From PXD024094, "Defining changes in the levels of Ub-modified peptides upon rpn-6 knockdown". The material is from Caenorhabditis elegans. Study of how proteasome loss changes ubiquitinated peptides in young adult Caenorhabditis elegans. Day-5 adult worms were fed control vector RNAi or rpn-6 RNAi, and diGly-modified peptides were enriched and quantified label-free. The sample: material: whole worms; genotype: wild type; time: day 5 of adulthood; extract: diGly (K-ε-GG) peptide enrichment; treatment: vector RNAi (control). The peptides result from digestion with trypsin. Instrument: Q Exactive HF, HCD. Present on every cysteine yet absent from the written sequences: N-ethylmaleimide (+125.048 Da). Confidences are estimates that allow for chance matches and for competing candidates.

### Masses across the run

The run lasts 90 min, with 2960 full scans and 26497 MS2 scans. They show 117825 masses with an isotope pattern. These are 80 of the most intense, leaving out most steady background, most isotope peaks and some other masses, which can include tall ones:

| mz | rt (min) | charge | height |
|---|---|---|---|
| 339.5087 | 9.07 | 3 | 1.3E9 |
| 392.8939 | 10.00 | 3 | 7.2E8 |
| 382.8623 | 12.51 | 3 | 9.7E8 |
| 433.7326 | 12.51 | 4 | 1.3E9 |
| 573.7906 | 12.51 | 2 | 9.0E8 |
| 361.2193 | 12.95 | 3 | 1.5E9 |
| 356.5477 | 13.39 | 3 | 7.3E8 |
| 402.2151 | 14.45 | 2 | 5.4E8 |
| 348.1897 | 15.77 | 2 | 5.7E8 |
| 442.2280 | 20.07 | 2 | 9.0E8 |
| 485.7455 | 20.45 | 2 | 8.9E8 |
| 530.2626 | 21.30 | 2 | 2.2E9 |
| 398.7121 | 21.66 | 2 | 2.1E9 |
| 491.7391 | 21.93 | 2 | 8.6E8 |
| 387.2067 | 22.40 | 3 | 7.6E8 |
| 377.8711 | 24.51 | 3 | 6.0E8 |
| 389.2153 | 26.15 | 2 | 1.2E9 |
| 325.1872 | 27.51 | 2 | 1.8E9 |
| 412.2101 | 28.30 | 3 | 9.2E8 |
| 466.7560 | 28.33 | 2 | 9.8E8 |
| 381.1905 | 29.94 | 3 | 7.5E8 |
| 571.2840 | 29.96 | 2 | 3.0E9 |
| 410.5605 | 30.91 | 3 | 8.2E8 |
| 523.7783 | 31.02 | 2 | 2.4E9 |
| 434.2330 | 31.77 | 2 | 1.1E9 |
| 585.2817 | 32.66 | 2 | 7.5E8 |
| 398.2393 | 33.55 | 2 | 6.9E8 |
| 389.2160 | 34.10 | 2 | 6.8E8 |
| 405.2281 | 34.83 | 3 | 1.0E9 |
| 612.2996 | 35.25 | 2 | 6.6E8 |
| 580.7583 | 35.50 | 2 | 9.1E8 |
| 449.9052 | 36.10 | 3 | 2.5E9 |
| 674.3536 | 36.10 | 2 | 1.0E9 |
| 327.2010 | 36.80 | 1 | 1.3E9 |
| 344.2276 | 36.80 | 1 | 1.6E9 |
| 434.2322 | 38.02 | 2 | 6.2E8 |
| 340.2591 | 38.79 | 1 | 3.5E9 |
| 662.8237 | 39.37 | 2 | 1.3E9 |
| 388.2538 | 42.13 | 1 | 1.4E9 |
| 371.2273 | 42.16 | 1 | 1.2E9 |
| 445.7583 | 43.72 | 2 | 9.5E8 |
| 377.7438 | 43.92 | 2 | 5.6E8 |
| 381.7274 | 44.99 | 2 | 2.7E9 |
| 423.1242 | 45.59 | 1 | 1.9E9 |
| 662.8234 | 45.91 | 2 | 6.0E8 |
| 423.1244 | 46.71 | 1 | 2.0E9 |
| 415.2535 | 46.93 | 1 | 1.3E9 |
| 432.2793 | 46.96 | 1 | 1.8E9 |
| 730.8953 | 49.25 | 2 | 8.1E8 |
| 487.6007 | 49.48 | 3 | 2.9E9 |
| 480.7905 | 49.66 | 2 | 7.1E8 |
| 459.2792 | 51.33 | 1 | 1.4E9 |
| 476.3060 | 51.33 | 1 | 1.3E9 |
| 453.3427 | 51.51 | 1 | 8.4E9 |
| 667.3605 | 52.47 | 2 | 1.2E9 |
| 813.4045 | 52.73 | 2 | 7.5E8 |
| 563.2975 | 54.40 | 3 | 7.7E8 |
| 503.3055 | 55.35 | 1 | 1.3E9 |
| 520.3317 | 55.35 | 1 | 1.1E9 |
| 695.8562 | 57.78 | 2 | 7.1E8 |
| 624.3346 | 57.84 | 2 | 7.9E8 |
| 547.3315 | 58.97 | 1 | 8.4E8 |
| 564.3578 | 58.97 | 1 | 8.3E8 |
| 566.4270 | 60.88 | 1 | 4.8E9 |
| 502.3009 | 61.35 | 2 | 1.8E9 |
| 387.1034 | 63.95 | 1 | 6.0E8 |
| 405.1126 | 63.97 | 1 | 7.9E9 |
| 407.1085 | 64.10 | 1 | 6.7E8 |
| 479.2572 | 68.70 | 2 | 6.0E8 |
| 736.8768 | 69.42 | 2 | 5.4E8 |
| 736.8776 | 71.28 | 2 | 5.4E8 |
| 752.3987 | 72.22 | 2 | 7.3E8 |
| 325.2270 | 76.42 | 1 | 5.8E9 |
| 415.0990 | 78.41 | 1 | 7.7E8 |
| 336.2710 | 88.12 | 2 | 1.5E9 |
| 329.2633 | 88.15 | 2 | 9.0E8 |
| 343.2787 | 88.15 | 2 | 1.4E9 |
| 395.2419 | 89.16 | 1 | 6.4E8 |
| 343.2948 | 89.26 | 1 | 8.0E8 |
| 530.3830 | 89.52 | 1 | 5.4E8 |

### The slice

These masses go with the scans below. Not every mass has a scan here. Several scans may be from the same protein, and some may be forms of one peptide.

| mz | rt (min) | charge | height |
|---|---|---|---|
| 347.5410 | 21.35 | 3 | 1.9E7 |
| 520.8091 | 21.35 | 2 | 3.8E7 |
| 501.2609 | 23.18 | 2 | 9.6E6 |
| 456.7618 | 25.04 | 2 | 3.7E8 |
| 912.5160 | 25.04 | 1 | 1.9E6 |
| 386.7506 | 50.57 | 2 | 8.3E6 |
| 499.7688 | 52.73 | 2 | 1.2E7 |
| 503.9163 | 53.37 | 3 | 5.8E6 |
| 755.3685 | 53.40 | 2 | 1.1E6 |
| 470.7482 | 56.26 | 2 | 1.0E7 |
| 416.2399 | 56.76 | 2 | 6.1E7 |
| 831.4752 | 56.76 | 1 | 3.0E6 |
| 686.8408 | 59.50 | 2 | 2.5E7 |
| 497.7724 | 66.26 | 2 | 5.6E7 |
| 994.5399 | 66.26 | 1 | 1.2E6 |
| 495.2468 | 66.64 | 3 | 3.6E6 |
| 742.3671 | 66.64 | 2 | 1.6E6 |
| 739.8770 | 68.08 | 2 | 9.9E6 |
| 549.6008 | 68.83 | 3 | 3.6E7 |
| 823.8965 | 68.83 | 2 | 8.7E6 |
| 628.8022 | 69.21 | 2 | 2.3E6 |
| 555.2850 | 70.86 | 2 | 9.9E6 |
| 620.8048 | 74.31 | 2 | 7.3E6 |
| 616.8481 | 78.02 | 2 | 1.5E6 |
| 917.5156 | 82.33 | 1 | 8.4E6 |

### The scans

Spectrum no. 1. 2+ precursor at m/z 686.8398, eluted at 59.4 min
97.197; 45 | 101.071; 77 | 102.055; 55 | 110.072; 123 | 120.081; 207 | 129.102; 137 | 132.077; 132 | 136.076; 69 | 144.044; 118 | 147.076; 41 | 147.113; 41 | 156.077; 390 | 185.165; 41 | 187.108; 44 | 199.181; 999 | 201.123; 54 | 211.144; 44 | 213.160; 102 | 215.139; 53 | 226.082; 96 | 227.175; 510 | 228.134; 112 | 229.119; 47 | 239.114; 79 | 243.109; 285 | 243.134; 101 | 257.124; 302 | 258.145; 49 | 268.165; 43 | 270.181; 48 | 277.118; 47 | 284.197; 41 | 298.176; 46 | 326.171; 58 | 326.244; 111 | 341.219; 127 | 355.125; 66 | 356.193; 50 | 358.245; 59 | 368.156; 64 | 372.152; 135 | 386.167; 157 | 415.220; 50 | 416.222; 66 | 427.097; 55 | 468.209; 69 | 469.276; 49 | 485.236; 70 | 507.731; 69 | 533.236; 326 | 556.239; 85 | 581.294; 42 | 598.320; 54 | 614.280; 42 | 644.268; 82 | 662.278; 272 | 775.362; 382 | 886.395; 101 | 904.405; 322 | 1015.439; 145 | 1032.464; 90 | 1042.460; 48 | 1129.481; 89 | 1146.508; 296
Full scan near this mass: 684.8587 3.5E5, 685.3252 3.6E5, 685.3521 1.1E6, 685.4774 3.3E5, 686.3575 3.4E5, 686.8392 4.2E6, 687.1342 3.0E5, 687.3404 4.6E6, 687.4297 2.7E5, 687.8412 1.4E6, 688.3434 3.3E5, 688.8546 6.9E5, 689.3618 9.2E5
Identified fragments: 156.077 [y1 +H], 257.124 [y2 +T], 386.167 [y3 +E], 533.236 [y4 +F], 662.278 [y5 +E], 775.362 [y6 +L], 904.405 [y7 +E], 1032.464 [y8 +Q], 1146.508 [y9 +N], 227.175 [b2 +LL], 341.219 [b3 +N], 469.276 [b4 +Q], 598.320 [b5 +E], 239.114 [y2-H2O], 368.156 [y3-H2O], 644.268 [y5-H2O], 886.395 [y7-H2O], 1015.439 [y8-NH3], 507.731 [y8-H2O++], 1129.481 [y9-NH3], 581.294 [b5-NH3], 199.181 [a2], 215.139 [int. EL-CO], 228.134 [int. LN], 243.109 [int. NQ], 243.134 [int. EL], 277.118 [int. EF], 356.193 [int. LNQ], 372.152 [int. NQE], 485.236 [int. LNQE], 101.071 [immonium Q], 102.055 [immonium E], 110.072 [immonium H], 120.081 [immonium F]
Rank 1: LLNQELEFETH
Confidence: 0.99
Other candidates: n/a

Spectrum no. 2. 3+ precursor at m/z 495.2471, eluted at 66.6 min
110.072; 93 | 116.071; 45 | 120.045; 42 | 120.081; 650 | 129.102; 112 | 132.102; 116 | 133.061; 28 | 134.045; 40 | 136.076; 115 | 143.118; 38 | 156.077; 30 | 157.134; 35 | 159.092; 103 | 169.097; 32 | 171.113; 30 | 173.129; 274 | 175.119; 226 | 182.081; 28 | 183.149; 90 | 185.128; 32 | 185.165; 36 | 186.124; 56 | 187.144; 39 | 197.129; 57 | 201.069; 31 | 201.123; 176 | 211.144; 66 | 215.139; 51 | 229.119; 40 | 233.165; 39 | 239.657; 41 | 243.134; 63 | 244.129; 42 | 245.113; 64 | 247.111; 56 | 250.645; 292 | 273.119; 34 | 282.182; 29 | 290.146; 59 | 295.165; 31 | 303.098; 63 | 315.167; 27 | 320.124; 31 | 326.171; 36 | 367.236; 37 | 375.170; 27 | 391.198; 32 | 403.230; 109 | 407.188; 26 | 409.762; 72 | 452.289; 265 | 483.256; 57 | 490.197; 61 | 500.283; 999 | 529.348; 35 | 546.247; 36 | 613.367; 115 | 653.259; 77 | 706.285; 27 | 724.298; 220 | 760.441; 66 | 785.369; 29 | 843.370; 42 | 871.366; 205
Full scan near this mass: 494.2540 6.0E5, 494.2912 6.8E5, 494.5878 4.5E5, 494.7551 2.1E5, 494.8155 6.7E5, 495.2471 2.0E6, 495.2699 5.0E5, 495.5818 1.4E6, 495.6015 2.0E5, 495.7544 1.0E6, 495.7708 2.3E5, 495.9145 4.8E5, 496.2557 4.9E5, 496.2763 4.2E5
Identified fragments: 175.119 [y1 +R], 290.146 [y2 +D], 403.230 [y3 +I], 500.283 [y4 +P], 250.645 [y4++], 613.367 [y5 +L], 760.441 [y6 +F], 244.129 [b2 +KD], 375.170 [b3 +M], 490.197 [b4 +D], 653.259 [b5 +Y], 724.298 [b6 +A], 871.366 [b7 +F], 273.119 [y2-NH3], 483.256 [y4-NH3], 706.285 [b6-H2O], 843.370 [a7], 183.149 [int. LP-CO], 201.123 [int. ID-CO], 211.144 [int. LP], 229.119 [int. ID], 326.171 [int. PID], 120.081 [immonium F], 136.076 [immonium Y]
Rank 1: KDMDYAFLPIDR
Confidence: 0.99
Other candidates: n/a

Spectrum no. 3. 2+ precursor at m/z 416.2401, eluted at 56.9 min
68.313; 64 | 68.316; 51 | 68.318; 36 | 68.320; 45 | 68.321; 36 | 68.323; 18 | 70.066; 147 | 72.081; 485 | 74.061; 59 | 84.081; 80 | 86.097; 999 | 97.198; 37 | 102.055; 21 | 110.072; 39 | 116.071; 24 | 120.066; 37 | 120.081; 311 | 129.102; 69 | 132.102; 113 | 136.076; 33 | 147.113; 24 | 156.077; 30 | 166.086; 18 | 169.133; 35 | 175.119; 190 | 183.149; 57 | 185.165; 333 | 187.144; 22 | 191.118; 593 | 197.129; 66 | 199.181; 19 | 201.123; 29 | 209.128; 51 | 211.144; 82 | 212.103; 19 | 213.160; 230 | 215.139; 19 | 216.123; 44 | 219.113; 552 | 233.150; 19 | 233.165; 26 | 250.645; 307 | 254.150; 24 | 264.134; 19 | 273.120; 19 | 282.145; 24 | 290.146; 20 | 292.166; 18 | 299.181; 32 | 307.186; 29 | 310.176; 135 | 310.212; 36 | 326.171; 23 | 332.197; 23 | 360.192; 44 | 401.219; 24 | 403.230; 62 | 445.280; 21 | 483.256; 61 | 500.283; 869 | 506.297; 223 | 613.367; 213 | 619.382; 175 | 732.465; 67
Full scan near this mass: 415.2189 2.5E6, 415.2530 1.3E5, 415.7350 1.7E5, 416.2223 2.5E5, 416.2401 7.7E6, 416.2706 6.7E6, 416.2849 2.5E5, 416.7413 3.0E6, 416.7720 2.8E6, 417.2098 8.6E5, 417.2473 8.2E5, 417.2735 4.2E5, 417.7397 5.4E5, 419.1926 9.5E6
Relative to scan 2, this peptide measures about 652.25 Da lighter. Recurring here: scan 2's y1, y2, y3, y4, y4++ and y5. Shifted by that mass: scan 2's b7 to 219.113 (b2 here).
Identified fragments: 175.119 [y1 +R], 290.146 [y2 +D], 403.230 [y3 +I], 500.283 [y4 +P], 250.645 [y4++], 613.367 [y5 +L], 307.186 [y5++], 219.113 [b2 +AF], 332.197 [b3 +L], 273.120 [y2-NH3], 483.256 [y4-NH3], 191.118 [a2], 183.149 [int. LP-CO], 211.144 [int. LP], 326.171 [int. PID], 70.066 [immonium P], 86.097 [immonium L/I], 120.081 [immonium F]
Rank 1: AFLPIDR
Confidence: 0.95
Other candidates: n/a

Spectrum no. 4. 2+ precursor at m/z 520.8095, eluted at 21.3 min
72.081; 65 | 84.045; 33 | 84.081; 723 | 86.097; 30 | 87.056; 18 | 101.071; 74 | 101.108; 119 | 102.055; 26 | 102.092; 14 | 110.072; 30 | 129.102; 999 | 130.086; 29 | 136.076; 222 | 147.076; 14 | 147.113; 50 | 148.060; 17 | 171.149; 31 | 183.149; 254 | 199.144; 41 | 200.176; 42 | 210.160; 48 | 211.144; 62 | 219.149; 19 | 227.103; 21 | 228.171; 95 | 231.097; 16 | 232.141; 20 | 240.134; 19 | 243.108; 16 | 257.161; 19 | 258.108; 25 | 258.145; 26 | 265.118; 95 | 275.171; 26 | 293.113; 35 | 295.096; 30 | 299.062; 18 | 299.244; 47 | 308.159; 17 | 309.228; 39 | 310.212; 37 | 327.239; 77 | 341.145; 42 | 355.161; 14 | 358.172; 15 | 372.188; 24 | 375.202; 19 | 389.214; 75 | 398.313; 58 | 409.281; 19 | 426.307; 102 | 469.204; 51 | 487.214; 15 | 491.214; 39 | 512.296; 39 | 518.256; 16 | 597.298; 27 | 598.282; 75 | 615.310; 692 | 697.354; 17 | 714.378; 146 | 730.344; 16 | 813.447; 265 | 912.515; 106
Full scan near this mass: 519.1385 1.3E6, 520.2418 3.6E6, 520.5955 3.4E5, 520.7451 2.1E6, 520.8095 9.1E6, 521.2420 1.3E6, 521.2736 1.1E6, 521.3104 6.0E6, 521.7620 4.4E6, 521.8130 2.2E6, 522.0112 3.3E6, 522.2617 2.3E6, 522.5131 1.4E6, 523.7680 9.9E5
Identified fragments: 147.113 [y1 +K], 275.171 [y2 +Q], 389.214 [y3 +N], 518.256 [y4 +E], 615.310 [y5 +P], 308.159 [y5++], 714.378 [y6 +V], 813.447 [y7 +V], 912.515 [y8 +V], 228.171 [b2 +KV], 327.239 [b3 +V], 426.307 [b4 +V], 129.102 [y1-H2O], 130.086 [y1-NH3], 257.161 [y2-H2O], 258.145 [y2-NH3], 372.188 [y3-NH3], 597.298 [y5-H2O], 598.282 [y5-NH3], 697.354 [y6-NH3], 210.160 [b2-H2O], 211.144 [b2-NH3], 309.228 [b3-H2O], 310.212 [b3-NH3], 409.281 [b4-NH3], 101.108 [a1], 200.176 [a2], 299.244 [a3], 398.313 [a4], 512.296 [p-NH3++], 171.149 [int. VV-CO], 199.144 [int. VV], 227.103 [int. PE], 243.108 [int. NQ], 341.145 [int. PEN], 469.204 [int. PENQ], 72.081 [immonium V], 84.045 [immonium E-H2O], 84.081 [immonium K-NH3], 87.056 [immonium N], 101.071 [immonium Q], 102.055 [immonium E]
Rank 1: KVVVPENQK
Confidence: 0.99
Other candidates: n/a

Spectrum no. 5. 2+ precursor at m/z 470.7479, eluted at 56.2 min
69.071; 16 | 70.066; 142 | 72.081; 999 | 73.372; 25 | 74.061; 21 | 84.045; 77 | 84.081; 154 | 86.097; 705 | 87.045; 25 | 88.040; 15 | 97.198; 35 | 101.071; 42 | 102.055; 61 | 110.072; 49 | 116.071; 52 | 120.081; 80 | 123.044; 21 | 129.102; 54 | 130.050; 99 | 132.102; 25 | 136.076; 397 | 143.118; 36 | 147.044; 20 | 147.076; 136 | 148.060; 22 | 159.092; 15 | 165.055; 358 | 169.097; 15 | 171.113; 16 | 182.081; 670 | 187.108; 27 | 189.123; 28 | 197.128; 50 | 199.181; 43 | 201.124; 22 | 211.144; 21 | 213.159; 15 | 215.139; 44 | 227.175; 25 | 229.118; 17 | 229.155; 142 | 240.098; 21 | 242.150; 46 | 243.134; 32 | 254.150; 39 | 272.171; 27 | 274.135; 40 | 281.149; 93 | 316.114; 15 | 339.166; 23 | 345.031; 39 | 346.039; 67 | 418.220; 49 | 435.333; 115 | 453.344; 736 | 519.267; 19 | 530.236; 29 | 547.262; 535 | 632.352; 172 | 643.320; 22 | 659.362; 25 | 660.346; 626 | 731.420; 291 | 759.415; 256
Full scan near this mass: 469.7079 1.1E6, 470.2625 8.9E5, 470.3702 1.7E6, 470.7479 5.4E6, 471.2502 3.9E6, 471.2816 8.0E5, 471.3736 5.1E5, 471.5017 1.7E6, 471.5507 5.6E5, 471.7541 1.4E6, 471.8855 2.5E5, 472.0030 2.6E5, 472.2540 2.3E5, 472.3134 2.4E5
Identified fragments: 182.081 [y1 +Y], 281.149 [y2 +V], 418.220 [b3 +RNF], 547.262 [b4 +E], 274.135 [b4++], 660.346 [b5 +I], 759.415 [b6 +V], 530.236 [b4-NH3], 643.320 [b5-NH3], 519.267 [a4], 632.352 [a5], 731.420 [a6], 213.159 [int. IV], 215.139 [int. EI-CO], 243.134 [int. EI], 72.081 [immonium V], 84.045 [immonium E-H2O], 86.097 [immonium L/I], 102.055 [immonium E], 120.081 [immonium F], 136.076 [immonium Y]
Rank 1: RNFEIVY
Confidence: 0.85
Other candidates: n/a

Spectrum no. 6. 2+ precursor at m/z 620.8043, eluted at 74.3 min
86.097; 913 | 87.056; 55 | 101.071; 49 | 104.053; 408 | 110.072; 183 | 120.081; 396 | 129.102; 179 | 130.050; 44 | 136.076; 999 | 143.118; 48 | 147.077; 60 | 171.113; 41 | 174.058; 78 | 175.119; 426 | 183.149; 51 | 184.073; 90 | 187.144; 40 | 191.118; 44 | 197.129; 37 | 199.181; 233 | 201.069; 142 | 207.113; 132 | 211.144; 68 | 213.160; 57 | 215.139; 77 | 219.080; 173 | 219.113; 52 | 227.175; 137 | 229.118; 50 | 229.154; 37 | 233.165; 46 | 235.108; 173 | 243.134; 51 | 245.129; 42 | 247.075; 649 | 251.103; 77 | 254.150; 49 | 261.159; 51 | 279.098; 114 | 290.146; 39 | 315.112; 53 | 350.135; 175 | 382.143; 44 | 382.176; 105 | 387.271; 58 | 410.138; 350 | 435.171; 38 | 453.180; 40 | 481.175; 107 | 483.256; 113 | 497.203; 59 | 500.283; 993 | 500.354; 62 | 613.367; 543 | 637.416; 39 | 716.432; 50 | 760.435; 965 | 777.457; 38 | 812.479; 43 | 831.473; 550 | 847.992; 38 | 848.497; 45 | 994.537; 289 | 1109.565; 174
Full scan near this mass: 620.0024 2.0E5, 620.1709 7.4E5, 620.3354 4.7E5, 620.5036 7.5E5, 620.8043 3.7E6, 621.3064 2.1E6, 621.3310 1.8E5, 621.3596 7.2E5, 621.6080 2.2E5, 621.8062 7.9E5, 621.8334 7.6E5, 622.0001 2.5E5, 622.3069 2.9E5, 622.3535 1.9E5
Compared with scan 2, this peptide measures about 243.13 Da lighter. Recurring here: scan 2's y1, y2, y4, y5 and y6. Moved by the same mass: scan 2's b4 to 247.075 (b2 here), b5 to 410.138 (b3 here), b6 to 481.175 (b4 here).
Identified fragments: 175.119 [y1 +R], 290.146 [y2 +D], 500.283 [y4 +PI], 613.367 [y5 +L], 760.435 [y6 +F], 831.473 [y7 +A], 994.537 [y8 +Y], 1109.565 [y9 +D], 247.075 [b2 +MD], 410.138 [b3 +Y], 481.175 [b4 +A], 483.256 [y4-NH3], 219.080 [a2], 382.143 [a3], 453.180 [a4], 183.149 [int. LP-CO], 191.118 [int. AF-CO], 207.113 [int. YA-CO], 211.144 [int. LP], 219.113 [int. AF], 229.118 [int. ID], 233.165 [int. FL-CO], 235.108 [int. YA], 251.103 [int. DY-CO], 261.159 [int. FL], 279.098 [int. DY], 350.135 [int. DYA], 382.176 [int. YAF], 497.203 [int. DYAF], 86.097 [immonium L/I], 104.053 [immonium M], 120.081 [immonium F], 136.076 [immonium Y]
Rank 1: MDYAFLPIDR
Confidence: 0.99
Other candidates: n/a

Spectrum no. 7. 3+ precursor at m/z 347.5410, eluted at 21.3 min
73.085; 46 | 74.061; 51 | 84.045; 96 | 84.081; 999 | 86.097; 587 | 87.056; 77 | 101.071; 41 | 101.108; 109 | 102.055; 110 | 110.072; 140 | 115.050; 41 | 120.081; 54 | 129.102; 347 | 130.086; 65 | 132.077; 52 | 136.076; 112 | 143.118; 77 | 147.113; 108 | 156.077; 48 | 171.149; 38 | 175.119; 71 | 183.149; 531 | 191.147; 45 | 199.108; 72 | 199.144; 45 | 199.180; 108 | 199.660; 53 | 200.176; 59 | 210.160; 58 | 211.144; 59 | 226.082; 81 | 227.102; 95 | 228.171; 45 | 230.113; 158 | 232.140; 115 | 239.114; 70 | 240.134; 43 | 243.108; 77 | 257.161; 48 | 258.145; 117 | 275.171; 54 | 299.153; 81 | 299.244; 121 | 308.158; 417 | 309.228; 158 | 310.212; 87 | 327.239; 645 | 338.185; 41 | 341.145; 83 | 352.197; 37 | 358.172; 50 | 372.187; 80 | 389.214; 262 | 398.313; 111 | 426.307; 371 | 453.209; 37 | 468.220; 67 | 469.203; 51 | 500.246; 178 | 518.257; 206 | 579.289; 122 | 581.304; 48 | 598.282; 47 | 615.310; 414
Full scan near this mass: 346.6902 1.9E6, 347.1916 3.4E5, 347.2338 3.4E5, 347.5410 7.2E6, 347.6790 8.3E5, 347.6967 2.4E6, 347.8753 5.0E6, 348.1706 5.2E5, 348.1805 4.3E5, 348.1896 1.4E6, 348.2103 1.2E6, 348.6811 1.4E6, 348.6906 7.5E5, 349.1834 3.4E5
The same neutral mass as scan 4, at another charge and at about the same time. Recurring here: that scan's b3, b4, y1, y2, y3, y4, y5 and y5++.
Identified fragments: 147.113 [y1 +K], 74.061 [y1++], 275.171 [y2 +Q], 389.214 [y3 +N], 518.257 [y4 +E], 615.310 [y5 +P], 308.158 [y5++], 228.171 [b2 +KV], 327.239 [b3 +V], 426.307 [b4 +V], 129.102 [y1-H2O], 130.086 [y1-NH3], 257.161 [y2-H2O], 258.145 [y2-NH3], 372.187 [y3-NH3], 500.246 [y4-H2O], 598.282 [y5-NH3], 299.153 [y5-H2O++], 210.160 [b2-H2O], 211.144 [b2-NH3], 309.228 [b3-H2O], 310.212 [b3-NH3], 101.108 [a1], 200.176 [a2], 299.244 [a3], 398.313 [a4], 171.149 [int. VV-CO], 199.108 [int. PE-CO], 199.144 [int. VV], 227.102 [int. PE], 243.108 [int. NQ], 341.145 [int. PEN], 469.203 [int. PENQ], 84.045 [immonium E-H2O], 84.081 [immonium K-NH3], 87.056 [immonium N], 101.071 [immonium Q], 102.055 [immonium E]
Rank 1: KVVVPENQK
Confidence: 0.99
Other candidates: n/a

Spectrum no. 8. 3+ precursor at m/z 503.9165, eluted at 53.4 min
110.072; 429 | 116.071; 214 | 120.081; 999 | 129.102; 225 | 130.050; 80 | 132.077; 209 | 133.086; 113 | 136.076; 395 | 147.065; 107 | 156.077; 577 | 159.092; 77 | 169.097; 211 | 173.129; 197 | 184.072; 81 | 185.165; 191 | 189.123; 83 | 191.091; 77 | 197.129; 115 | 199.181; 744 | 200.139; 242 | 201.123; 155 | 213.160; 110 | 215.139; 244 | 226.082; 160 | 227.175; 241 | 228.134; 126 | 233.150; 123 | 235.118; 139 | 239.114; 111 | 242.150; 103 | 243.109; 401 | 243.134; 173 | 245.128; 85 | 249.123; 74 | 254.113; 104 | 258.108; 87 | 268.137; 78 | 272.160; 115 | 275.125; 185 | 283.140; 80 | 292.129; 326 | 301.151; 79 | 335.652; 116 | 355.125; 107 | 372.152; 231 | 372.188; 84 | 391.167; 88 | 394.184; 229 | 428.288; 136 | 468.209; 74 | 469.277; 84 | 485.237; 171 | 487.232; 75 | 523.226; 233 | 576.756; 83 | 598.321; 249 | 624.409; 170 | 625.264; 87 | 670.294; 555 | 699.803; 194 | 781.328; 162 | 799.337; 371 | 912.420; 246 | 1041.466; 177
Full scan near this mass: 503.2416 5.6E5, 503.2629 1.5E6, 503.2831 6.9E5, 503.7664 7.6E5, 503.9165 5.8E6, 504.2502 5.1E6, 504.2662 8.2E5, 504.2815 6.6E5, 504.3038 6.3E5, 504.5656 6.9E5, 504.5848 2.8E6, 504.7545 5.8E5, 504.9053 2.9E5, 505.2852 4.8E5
Compared with scan 1, the neutral mass is about 137.06 Da heavier. Recurring here: scan 1's b2, b4, b5 and y1. Moved by the same mass: scan 1's y2 to 394.184 (y3 here), y3 to 523.226 (y4 here), y4 to 670.294 (y5 here), y5 to 799.337 (y6 here), y6 to 912.420 (y7 here).
Identified fragments: 156.077 [y1 +H], 394.184 [y3 +TH], 523.226 [y4 +E], 670.294 [y5 +F], 335.652 [y5++], 799.337 [y6 +E], 912.420 [y7 +L], 1041.466 [y8 +E], 227.175 [b2 +LL], 469.277 [b4 +NQ], 598.321 [b5 +E], 275.125 [y2-H2O], 781.328 [y6-H2O], 391.167 [y6-H2O++], 576.756 [y9-NH3++], 199.181 [a2], 200.139 [int. LN-CO], 215.139 [int. EL-CO], 228.134 [int. LN], 239.114 [int. TH], 243.109 [int. NQ], 243.134 [int. EL], 258.108 [int. QE], 372.152 [int. NQE], 485.237 [int. LNQE], 110.072 [immonium H], 120.081 [immonium F]
Rank 1: LLNQELEFETHH
Confidence: 0.99
Other candidates: n/a

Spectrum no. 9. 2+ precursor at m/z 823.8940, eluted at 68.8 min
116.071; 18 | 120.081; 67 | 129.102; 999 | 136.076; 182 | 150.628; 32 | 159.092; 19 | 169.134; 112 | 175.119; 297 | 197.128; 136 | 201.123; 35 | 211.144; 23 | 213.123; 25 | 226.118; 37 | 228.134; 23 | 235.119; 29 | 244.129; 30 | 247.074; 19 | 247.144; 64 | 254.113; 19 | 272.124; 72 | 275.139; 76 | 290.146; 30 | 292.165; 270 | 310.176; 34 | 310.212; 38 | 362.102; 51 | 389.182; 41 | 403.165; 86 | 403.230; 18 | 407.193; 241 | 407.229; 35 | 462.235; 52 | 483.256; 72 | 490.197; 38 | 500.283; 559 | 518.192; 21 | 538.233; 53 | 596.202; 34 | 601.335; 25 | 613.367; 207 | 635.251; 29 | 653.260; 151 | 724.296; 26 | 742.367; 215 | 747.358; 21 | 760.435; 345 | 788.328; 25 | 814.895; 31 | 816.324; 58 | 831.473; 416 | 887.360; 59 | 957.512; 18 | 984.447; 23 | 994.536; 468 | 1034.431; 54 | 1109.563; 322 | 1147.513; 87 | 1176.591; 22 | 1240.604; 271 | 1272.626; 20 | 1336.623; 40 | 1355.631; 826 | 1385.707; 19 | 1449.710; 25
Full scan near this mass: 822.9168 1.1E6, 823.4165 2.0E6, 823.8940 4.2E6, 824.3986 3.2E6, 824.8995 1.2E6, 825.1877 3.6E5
Compared with scan 2, the neutral mass is about 163.05 Da heavier. Recurring here: that scan's y1, y2, y3, y4, y5 and y6. Moved by the same mass: scan 2's b2 to 407.193 (b3 here), b3 to 538.233 (b4 here), b4 to 653.260 (b5 here), b5 to 816.324 (b6 here), b6 to 887.360 (b7 here).
Identified fragments: 175.119 [y1 +R], 290.146 [y2 +D], 403.230 [y3 +I], 500.283 [y4 +P], 613.367 [y5 +L], 760.435 [y6 +F], 831.473 [y7 +A], 994.536 [y8 +Y], 1109.563 [y9 +D], 1240.604 [y10 +M], 1355.631 [y11 +D], 742.367 [y12++ +K], 292.165 [b2 +YK], 407.193 [b3 +D], 538.233 [b4 +M], 653.260 [b5 +D], 816.324 [b6 +Y], 887.360 [b7 +A], 1034.431 [b8 +F], 1147.513 [b9 +L], 483.256 [y4-NH3], 275.139 [b2-NH3], 389.182 [b3-H2O], 635.251 [b5-H2O], 788.328 [a6], 814.895 [p-H2O++], 211.144 [int. LP], 244.129 [int. KD], 247.074 [int. DM], 362.102 [int. DMD], 490.197 [int. KDMD], 120.081 [immonium F], 136.076 [immonium Y]
Rank 1: YKDMDYAFLPIDR
Confidence: 0.90
Other candidates: n/a

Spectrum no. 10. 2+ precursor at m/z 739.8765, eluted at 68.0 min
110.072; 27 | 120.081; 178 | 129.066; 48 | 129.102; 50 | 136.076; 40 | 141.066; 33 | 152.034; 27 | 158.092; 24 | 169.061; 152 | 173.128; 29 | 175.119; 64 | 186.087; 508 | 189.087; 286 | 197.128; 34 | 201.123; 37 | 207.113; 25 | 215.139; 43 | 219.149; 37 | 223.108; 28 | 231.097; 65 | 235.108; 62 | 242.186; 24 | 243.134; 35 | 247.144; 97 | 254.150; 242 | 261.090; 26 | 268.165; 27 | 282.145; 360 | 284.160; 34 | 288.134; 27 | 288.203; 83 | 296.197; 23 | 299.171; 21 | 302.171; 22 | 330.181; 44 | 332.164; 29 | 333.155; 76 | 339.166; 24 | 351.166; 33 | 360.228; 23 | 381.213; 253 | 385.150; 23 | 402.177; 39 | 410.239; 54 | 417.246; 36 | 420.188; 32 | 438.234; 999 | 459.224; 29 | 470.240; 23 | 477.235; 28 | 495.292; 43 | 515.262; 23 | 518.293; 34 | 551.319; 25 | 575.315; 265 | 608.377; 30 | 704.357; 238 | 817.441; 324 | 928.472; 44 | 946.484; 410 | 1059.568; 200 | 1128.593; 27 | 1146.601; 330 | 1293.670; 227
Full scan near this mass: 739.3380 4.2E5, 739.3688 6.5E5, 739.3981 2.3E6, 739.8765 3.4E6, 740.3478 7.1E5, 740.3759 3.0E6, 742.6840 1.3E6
Identified fragments: 175.119 [y1 +R], 288.203 [y2 +L], 417.246 [y3 +E], 518.293 [y4 +T], 575.315 [y5 +G], 704.357 [y6 +E], 817.441 [y7 +L], 946.484 [y8 +E], 1059.568 [y9 +L], 1146.601 [y10 +S], 1293.670 [y11 +F], 186.087 [b2 +GQ], 333.155 [b3 +F], 420.188 [b4 +S], 928.472 [y8-H2O], 1128.593 [y10-H2O], 169.061 [b2-NH3], 402.177 [b4-H2O], 515.262 [b5-H2O], 158.092 [a2], 173.128 [int. SL-CO], 201.123 [int. SL], 207.113 [int. FS-CO], 215.139 [int. LE-CO], 231.097 [int. TE], 235.108 [int. FS], 243.134 [int. LE], 477.235 [int. FSLE], 120.081 [immonium F]
Rank 1: GQFSLELEGTELR
Confidence: 0.99
Other candidates: n/a

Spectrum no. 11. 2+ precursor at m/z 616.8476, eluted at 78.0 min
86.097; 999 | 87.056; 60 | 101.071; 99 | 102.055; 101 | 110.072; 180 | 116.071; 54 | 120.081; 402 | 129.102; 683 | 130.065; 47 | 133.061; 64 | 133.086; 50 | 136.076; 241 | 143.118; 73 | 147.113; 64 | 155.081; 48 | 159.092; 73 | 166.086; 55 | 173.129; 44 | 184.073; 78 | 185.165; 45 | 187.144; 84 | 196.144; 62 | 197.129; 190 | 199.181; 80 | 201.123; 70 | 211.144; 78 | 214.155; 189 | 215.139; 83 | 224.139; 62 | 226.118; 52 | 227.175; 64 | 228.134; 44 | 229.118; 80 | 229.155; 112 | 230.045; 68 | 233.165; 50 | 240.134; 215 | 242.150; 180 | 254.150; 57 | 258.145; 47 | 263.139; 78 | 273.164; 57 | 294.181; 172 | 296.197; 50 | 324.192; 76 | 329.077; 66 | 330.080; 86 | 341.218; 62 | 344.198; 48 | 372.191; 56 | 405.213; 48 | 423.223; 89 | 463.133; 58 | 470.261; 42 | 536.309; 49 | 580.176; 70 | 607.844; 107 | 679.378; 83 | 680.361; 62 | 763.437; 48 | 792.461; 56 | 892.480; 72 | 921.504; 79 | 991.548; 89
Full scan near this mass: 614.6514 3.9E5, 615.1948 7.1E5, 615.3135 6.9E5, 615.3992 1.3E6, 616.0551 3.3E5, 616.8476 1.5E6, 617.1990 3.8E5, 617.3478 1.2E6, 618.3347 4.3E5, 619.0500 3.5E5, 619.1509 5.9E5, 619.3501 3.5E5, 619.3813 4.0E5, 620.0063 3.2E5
Identified fragments: 166.086 [y1 +F], 294.181 [y2 +K], 423.223 [y3 +E], 536.309 [y4 +I], 763.437 [y6 +NL], 892.480 [y7 +E], 991.548 [y8 +V], 242.150 [b2 +QL], 341.218 [b3 +V], 470.261 [b4 +E], 405.213 [y3-H2O], 224.139 [b2-H2O], 324.192 [b3-NH3], 679.378 [b6-H2O], 680.361 [b6-NH3], 792.461 [b7-H2O], 921.504 [b8-H2O], 101.071 [a1], 214.155 [a2], 607.844 [p-H2O++], 199.181 [int. LI-CO], 201.123 [int. VE-CO], 227.175 [int. LI], 228.134 [int. NL], 229.118 [int. VE], 240.134 [int. EK-H2O], 258.145 [int. EK], 86.097 [immonium L/I], 87.056 [immonium N], 102.055 [immonium E], 120.081 [immonium F]
Rank 1: QLVENLIEKF
Confidence: 0.99
Other candidates: n/a

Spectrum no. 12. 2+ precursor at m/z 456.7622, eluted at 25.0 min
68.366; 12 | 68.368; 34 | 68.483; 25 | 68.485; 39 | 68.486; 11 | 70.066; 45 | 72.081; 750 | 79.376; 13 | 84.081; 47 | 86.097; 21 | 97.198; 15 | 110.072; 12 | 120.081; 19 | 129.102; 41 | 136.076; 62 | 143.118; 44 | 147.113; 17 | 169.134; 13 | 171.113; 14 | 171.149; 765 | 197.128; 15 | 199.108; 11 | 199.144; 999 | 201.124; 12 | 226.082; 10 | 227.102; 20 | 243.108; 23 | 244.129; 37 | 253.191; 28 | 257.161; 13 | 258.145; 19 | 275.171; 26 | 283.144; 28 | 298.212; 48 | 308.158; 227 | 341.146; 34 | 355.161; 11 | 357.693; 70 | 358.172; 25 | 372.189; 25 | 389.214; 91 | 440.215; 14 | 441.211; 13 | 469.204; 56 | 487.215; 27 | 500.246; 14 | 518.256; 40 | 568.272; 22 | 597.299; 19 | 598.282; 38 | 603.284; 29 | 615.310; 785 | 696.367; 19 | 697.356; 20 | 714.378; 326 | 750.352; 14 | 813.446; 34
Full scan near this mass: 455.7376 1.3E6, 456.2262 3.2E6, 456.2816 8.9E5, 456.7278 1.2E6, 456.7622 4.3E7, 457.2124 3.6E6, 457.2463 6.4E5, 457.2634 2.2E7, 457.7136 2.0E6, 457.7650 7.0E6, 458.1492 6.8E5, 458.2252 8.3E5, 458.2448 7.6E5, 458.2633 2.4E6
Compared with scan 7, this peptide measures about 128.09 Da lighter. The peaks in common include that scan's y1, y2, y3, y4, y5 and y5++. Shifted by that mass: scan 7's b3 to 199.144 (b2 here), b4 to 298.212 (b3 here).
Identified fragments: 147.113 [y1 +K], 275.171 [y2 +Q], 389.214 [y3 +N], 518.256 [y4 +E], 615.310 [y5 +P], 308.158 [y5++], 714.378 [y6 +V], 357.693 [y6++], 813.446 [y7 +V], 199.144 [b2 +VV], 298.212 [b3 +V], 129.102 [y1-H2O], 257.161 [y2-H2O], 258.145 [y2-NH3], 372.189 [y3-NH3], 500.246 [y4-H2O], 597.299 [y5-H2O], 598.282 [y5-NH3], 696.367 [y6-H2O], 697.356 [y6-NH3], 171.149 [a2], 169.134 [int. VP-CO], 197.128 [int. VP], 199.108 [int. PE-CO], 227.102 [int. PE], 243.108 [int. NQ], 341.146 [int. PEN], 440.215 [int. VPEN], 469.204 [int. PENQ], 70.066 [immonium P], 72.081 [immonium V], 84.081 [immonium K-NH3]
Rank 1: VVVPENQK
Confidence: 0.99
Other candidates: n/a

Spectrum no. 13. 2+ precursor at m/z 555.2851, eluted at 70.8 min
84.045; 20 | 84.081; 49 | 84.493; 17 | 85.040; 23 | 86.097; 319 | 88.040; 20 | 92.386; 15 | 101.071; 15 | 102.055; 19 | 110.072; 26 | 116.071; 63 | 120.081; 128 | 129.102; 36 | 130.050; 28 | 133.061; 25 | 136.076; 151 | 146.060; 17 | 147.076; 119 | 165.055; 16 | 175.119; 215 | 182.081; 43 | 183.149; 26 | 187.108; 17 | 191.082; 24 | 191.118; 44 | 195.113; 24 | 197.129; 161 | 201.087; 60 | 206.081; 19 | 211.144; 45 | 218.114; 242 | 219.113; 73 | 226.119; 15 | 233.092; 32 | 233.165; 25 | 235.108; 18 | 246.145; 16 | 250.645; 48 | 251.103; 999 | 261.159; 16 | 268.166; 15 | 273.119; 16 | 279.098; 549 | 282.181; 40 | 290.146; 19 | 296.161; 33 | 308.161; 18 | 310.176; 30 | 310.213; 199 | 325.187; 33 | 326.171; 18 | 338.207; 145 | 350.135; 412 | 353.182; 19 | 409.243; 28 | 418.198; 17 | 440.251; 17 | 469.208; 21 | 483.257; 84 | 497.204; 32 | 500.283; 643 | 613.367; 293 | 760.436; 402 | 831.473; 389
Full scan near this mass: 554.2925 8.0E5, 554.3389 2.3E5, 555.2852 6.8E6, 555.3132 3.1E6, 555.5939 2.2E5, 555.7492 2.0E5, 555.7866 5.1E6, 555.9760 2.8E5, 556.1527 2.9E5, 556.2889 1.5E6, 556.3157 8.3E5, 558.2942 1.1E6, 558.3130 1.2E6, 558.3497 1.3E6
Relative to scan 6, the neutral mass is about 131.04 Da lighter. Shared peaks include scan 6's y1, y2, y4, y5, y6 and y7. Shifted by that mass: scan 6's b3 to 279.098 (b2 here), b4 to 350.135 (b3 here).
Identified fragments: 175.119 [y1 +R], 290.146 [y2 +D], 500.283 [y4 +PI], 250.645 [y4++], 613.367 [y5 +L], 760.436 [y6 +F], 831.473 [y7 +A], 279.098 [b2 +DY], 350.135 [b3 +A], 497.204 [b4 +F], 273.119 [y2-NH3], 483.257 [y4-NH3], 88.040 [a1], 251.103 [a2], 469.208 [a4], 183.149 [int. LP-CO], 191.118 [int. AF-CO], 211.144 [int. LP], 219.113 [int. AF], 233.165 [int. FL-CO], 235.108 [int. YA], 261.159 [int. FL], 326.171 [int. PID], 86.097 [immonium L/I], 120.081 [immonium F], 136.076 [immonium Y]
Rank 1: DYAFLPIDR
Confidence: 0.99
Other candidates: n/a

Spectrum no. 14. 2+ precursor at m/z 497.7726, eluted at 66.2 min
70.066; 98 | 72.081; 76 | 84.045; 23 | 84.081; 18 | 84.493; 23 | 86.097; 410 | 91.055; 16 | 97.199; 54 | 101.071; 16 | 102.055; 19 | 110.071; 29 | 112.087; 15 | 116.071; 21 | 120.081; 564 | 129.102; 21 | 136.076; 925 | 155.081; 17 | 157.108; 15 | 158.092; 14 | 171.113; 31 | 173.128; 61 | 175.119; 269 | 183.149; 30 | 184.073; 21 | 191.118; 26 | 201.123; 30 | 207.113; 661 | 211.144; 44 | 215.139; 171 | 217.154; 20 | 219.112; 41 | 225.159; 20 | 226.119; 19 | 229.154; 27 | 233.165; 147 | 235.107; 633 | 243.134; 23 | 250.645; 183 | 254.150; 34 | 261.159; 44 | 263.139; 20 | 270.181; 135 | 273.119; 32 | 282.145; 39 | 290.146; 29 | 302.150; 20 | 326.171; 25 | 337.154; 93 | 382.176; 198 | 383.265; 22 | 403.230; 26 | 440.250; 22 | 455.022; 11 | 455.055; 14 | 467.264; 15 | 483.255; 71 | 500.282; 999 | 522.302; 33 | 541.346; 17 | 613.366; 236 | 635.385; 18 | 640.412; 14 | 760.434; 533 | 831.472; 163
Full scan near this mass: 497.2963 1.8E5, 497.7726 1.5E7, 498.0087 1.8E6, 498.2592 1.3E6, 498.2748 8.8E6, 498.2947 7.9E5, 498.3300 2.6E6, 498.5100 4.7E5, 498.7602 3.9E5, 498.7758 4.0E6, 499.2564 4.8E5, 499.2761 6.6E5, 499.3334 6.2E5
Compared with scan 13, this peptide measures about 115.03 Da lighter. The peaks in common include scan 13's y1, y2, y4, y4++, y5, y6 and y7. Moved by the same mass: that scan's b3 to 235.107 (b2 here), b4 to 382.176 (b3 here).
Identified fragments: 175.119 [y1 +R], 290.146 [y2 +D], 403.230 [y3 +I], 500.282 [y4 +P], 250.645 [y4++], 613.366 [y5 +L], 760.434 [y6 +F], 831.472 [y7 +A], 235.107 [b2 +YA], 382.176 [b3 +F], 157.108 [y1-H2O], 158.092 [y1-NH3], 273.119 [y2-NH3], 483.255 [y4-NH3], 207.113 [a2], 183.149 [int. LP-CO], 191.118 [int. AF-CO], 211.144 [int. LP], 219.112 [int. AF], 233.165 [int. FL-CO], 261.159 [int. FL], 326.171 [int. PID], 70.066 [immonium P], 86.097 [immonium L/I], 112.087 [immonium R-NH3], 120.081 [immonium F], 136.076 [immonium Y]
Rank 1: YAFLPIDR
Confidence: 0.99
Other candidates: n/a

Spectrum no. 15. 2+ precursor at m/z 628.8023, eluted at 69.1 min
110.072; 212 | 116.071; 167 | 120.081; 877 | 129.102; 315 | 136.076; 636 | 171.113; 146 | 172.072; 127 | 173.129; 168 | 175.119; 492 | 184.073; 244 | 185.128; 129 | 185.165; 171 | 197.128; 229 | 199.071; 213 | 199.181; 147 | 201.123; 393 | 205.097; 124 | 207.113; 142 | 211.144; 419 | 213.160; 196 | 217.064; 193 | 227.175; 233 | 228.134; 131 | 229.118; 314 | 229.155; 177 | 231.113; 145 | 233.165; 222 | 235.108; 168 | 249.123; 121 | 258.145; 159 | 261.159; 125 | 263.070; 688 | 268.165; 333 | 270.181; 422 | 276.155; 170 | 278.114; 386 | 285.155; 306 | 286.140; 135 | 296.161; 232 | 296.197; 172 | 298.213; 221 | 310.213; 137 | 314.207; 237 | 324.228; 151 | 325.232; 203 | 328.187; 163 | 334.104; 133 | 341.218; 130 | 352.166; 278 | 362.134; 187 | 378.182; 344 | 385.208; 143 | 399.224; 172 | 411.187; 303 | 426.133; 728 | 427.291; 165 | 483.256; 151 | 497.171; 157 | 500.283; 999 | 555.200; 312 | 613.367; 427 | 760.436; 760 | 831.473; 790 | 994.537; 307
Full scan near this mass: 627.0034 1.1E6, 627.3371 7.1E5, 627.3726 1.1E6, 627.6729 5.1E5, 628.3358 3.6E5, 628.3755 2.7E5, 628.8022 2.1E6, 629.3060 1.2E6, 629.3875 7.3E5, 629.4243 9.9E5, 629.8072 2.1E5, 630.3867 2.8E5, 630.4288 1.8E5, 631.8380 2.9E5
Against scan 6, this peptide measures about 16.00 Da heavier. Shared peaks include that scan's y1, y4, y5, y6, y7 and y8. Shifted by that mass: scan 6's b2 to 263.070, b3 to 426.133, b4 to 497.171.
Identified fragments: 175.119 [y1 +R], 500.283 [y4 +PID], 613.367 [y5 +L], 760.436 [y6 +F], 831.473 [y7 +A], 994.537 [y8 +Y], 263.070 [b2 +M(+15.99)D], 426.133 [b3 +Y], 497.171 [b4 +A], 483.256 [y4-NH3], 199.071 [b2-CH4SO], 362.134 [b3-CH4SO], 324.228 [int. LPI], 120.081 [immonium F], 136.076 [immonium Y]
Rank 1: M(+15.99)DYAFLPIDR
Confidence: 0.99
Other candidates: n/a

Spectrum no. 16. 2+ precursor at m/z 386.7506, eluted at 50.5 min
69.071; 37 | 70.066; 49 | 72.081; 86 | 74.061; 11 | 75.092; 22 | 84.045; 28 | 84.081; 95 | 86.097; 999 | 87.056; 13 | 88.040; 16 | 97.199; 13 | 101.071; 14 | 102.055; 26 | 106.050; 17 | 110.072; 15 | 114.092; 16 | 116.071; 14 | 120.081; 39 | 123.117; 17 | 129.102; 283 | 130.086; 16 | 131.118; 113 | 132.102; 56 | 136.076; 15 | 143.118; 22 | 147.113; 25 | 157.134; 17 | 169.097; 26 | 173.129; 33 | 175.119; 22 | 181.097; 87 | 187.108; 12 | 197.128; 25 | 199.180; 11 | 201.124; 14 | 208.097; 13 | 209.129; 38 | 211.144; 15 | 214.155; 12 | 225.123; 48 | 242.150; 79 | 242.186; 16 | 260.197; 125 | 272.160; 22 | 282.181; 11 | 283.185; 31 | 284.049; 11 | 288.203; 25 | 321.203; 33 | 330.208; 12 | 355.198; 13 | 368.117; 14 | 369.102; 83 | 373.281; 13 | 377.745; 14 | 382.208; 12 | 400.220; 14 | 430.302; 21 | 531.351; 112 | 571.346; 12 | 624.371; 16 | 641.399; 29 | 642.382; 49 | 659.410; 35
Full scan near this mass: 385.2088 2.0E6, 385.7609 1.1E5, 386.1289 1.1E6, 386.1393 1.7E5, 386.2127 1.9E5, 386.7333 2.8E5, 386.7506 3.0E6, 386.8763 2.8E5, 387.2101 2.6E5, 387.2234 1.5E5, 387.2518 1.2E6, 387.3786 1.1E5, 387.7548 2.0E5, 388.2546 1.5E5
Identified fragments: 132.102 [y1 +L], 260.197 [y2 +K], 373.281 [y3 +I], 430.302 [y4 +G], 531.351 [y5 +T], 659.410 [y6 +Q], 330.208 [y6++], 242.150 [b2 +IQ], 400.220 [b4 +TG], 641.399 [b6 +IK], 321.203 [b6++], 114.092 [y1-H2O], 242.186 [y2-H2O], 642.382 [y6-NH3], 225.123 [b2-NH3], 382.208 [b4-H2O], 624.371 [b6-NH3], 214.155 [a2], 377.745 [p-H2O++], 272.160 [int. TGI], 74.061 [immonium T], 84.045 [immonium Q-NH3], 84.081 [immonium K-NH3], 86.097 [immonium L/I], 101.071 [immonium Q]
Rank 1: IQTGIKL
Confidence: 0.95
Other candidates: n/a

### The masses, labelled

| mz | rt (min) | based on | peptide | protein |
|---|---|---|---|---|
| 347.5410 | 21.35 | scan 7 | KVVVPENQK | vit-2 (or a close relative) |
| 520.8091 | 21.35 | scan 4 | KVVVPENQK | vit-2 (or a close relative) |
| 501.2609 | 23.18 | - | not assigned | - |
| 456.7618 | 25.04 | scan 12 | VVVPENQK | vit-2 (or a close relative) |
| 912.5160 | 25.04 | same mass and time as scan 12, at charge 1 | VVVPENQK | vit-2 (or a close relative) |
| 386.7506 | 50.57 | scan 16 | IQTGIKL | vit-2 |
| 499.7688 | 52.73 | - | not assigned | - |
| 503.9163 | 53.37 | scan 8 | LLNQELEFETHH | vit-2 |
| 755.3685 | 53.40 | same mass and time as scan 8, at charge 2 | LLNQELEFETHH | vit-2 |
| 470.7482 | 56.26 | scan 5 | RNFEIVY | vit-2 (or a close relative) |
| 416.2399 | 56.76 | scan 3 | AFLPIDR | vit-2 |
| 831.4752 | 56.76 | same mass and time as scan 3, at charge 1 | AFLPIDR | vit-2 |
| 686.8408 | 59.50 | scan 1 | LLNQELEFETH | vit-2 |
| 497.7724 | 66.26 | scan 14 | YAFLPIDR | vit-2 |
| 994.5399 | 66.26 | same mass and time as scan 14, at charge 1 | YAFLPIDR | vit-2 |
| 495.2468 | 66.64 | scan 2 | KDMDYAFLPIDR | vit-2 |
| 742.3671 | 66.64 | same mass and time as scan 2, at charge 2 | KDMDYAFLPIDR | vit-2 |
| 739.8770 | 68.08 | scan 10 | GQFSLELEGTELR | vit-2 |
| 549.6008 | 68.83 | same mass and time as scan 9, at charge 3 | YKDMDYAFLPIDR | vit-2 |
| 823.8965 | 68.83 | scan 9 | YKDMDYAFLPIDR | vit-2 |
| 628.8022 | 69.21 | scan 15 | M(+15.99)DYAFLPIDR | vit-2 |
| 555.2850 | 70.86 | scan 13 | DYAFLPIDR | vit-2 |
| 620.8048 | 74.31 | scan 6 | MDYAFLPIDR | vit-2 |
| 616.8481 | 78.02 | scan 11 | QLVENLIEKF | vit-2 |
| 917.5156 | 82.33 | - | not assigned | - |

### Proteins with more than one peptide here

- Scans 1, 2, 3, 4, 5, 6, 7, 8, 9, 10, 11, 12, 13, 14, 15 and 16: 14 peptides of Vitellogenin-2 (vit-2, P05690). These scans cover residues 740-746, 776-798, 812-823, 856-868 and 918-933 of its 1613 residues. 3 of the peptides could also come from a close relative.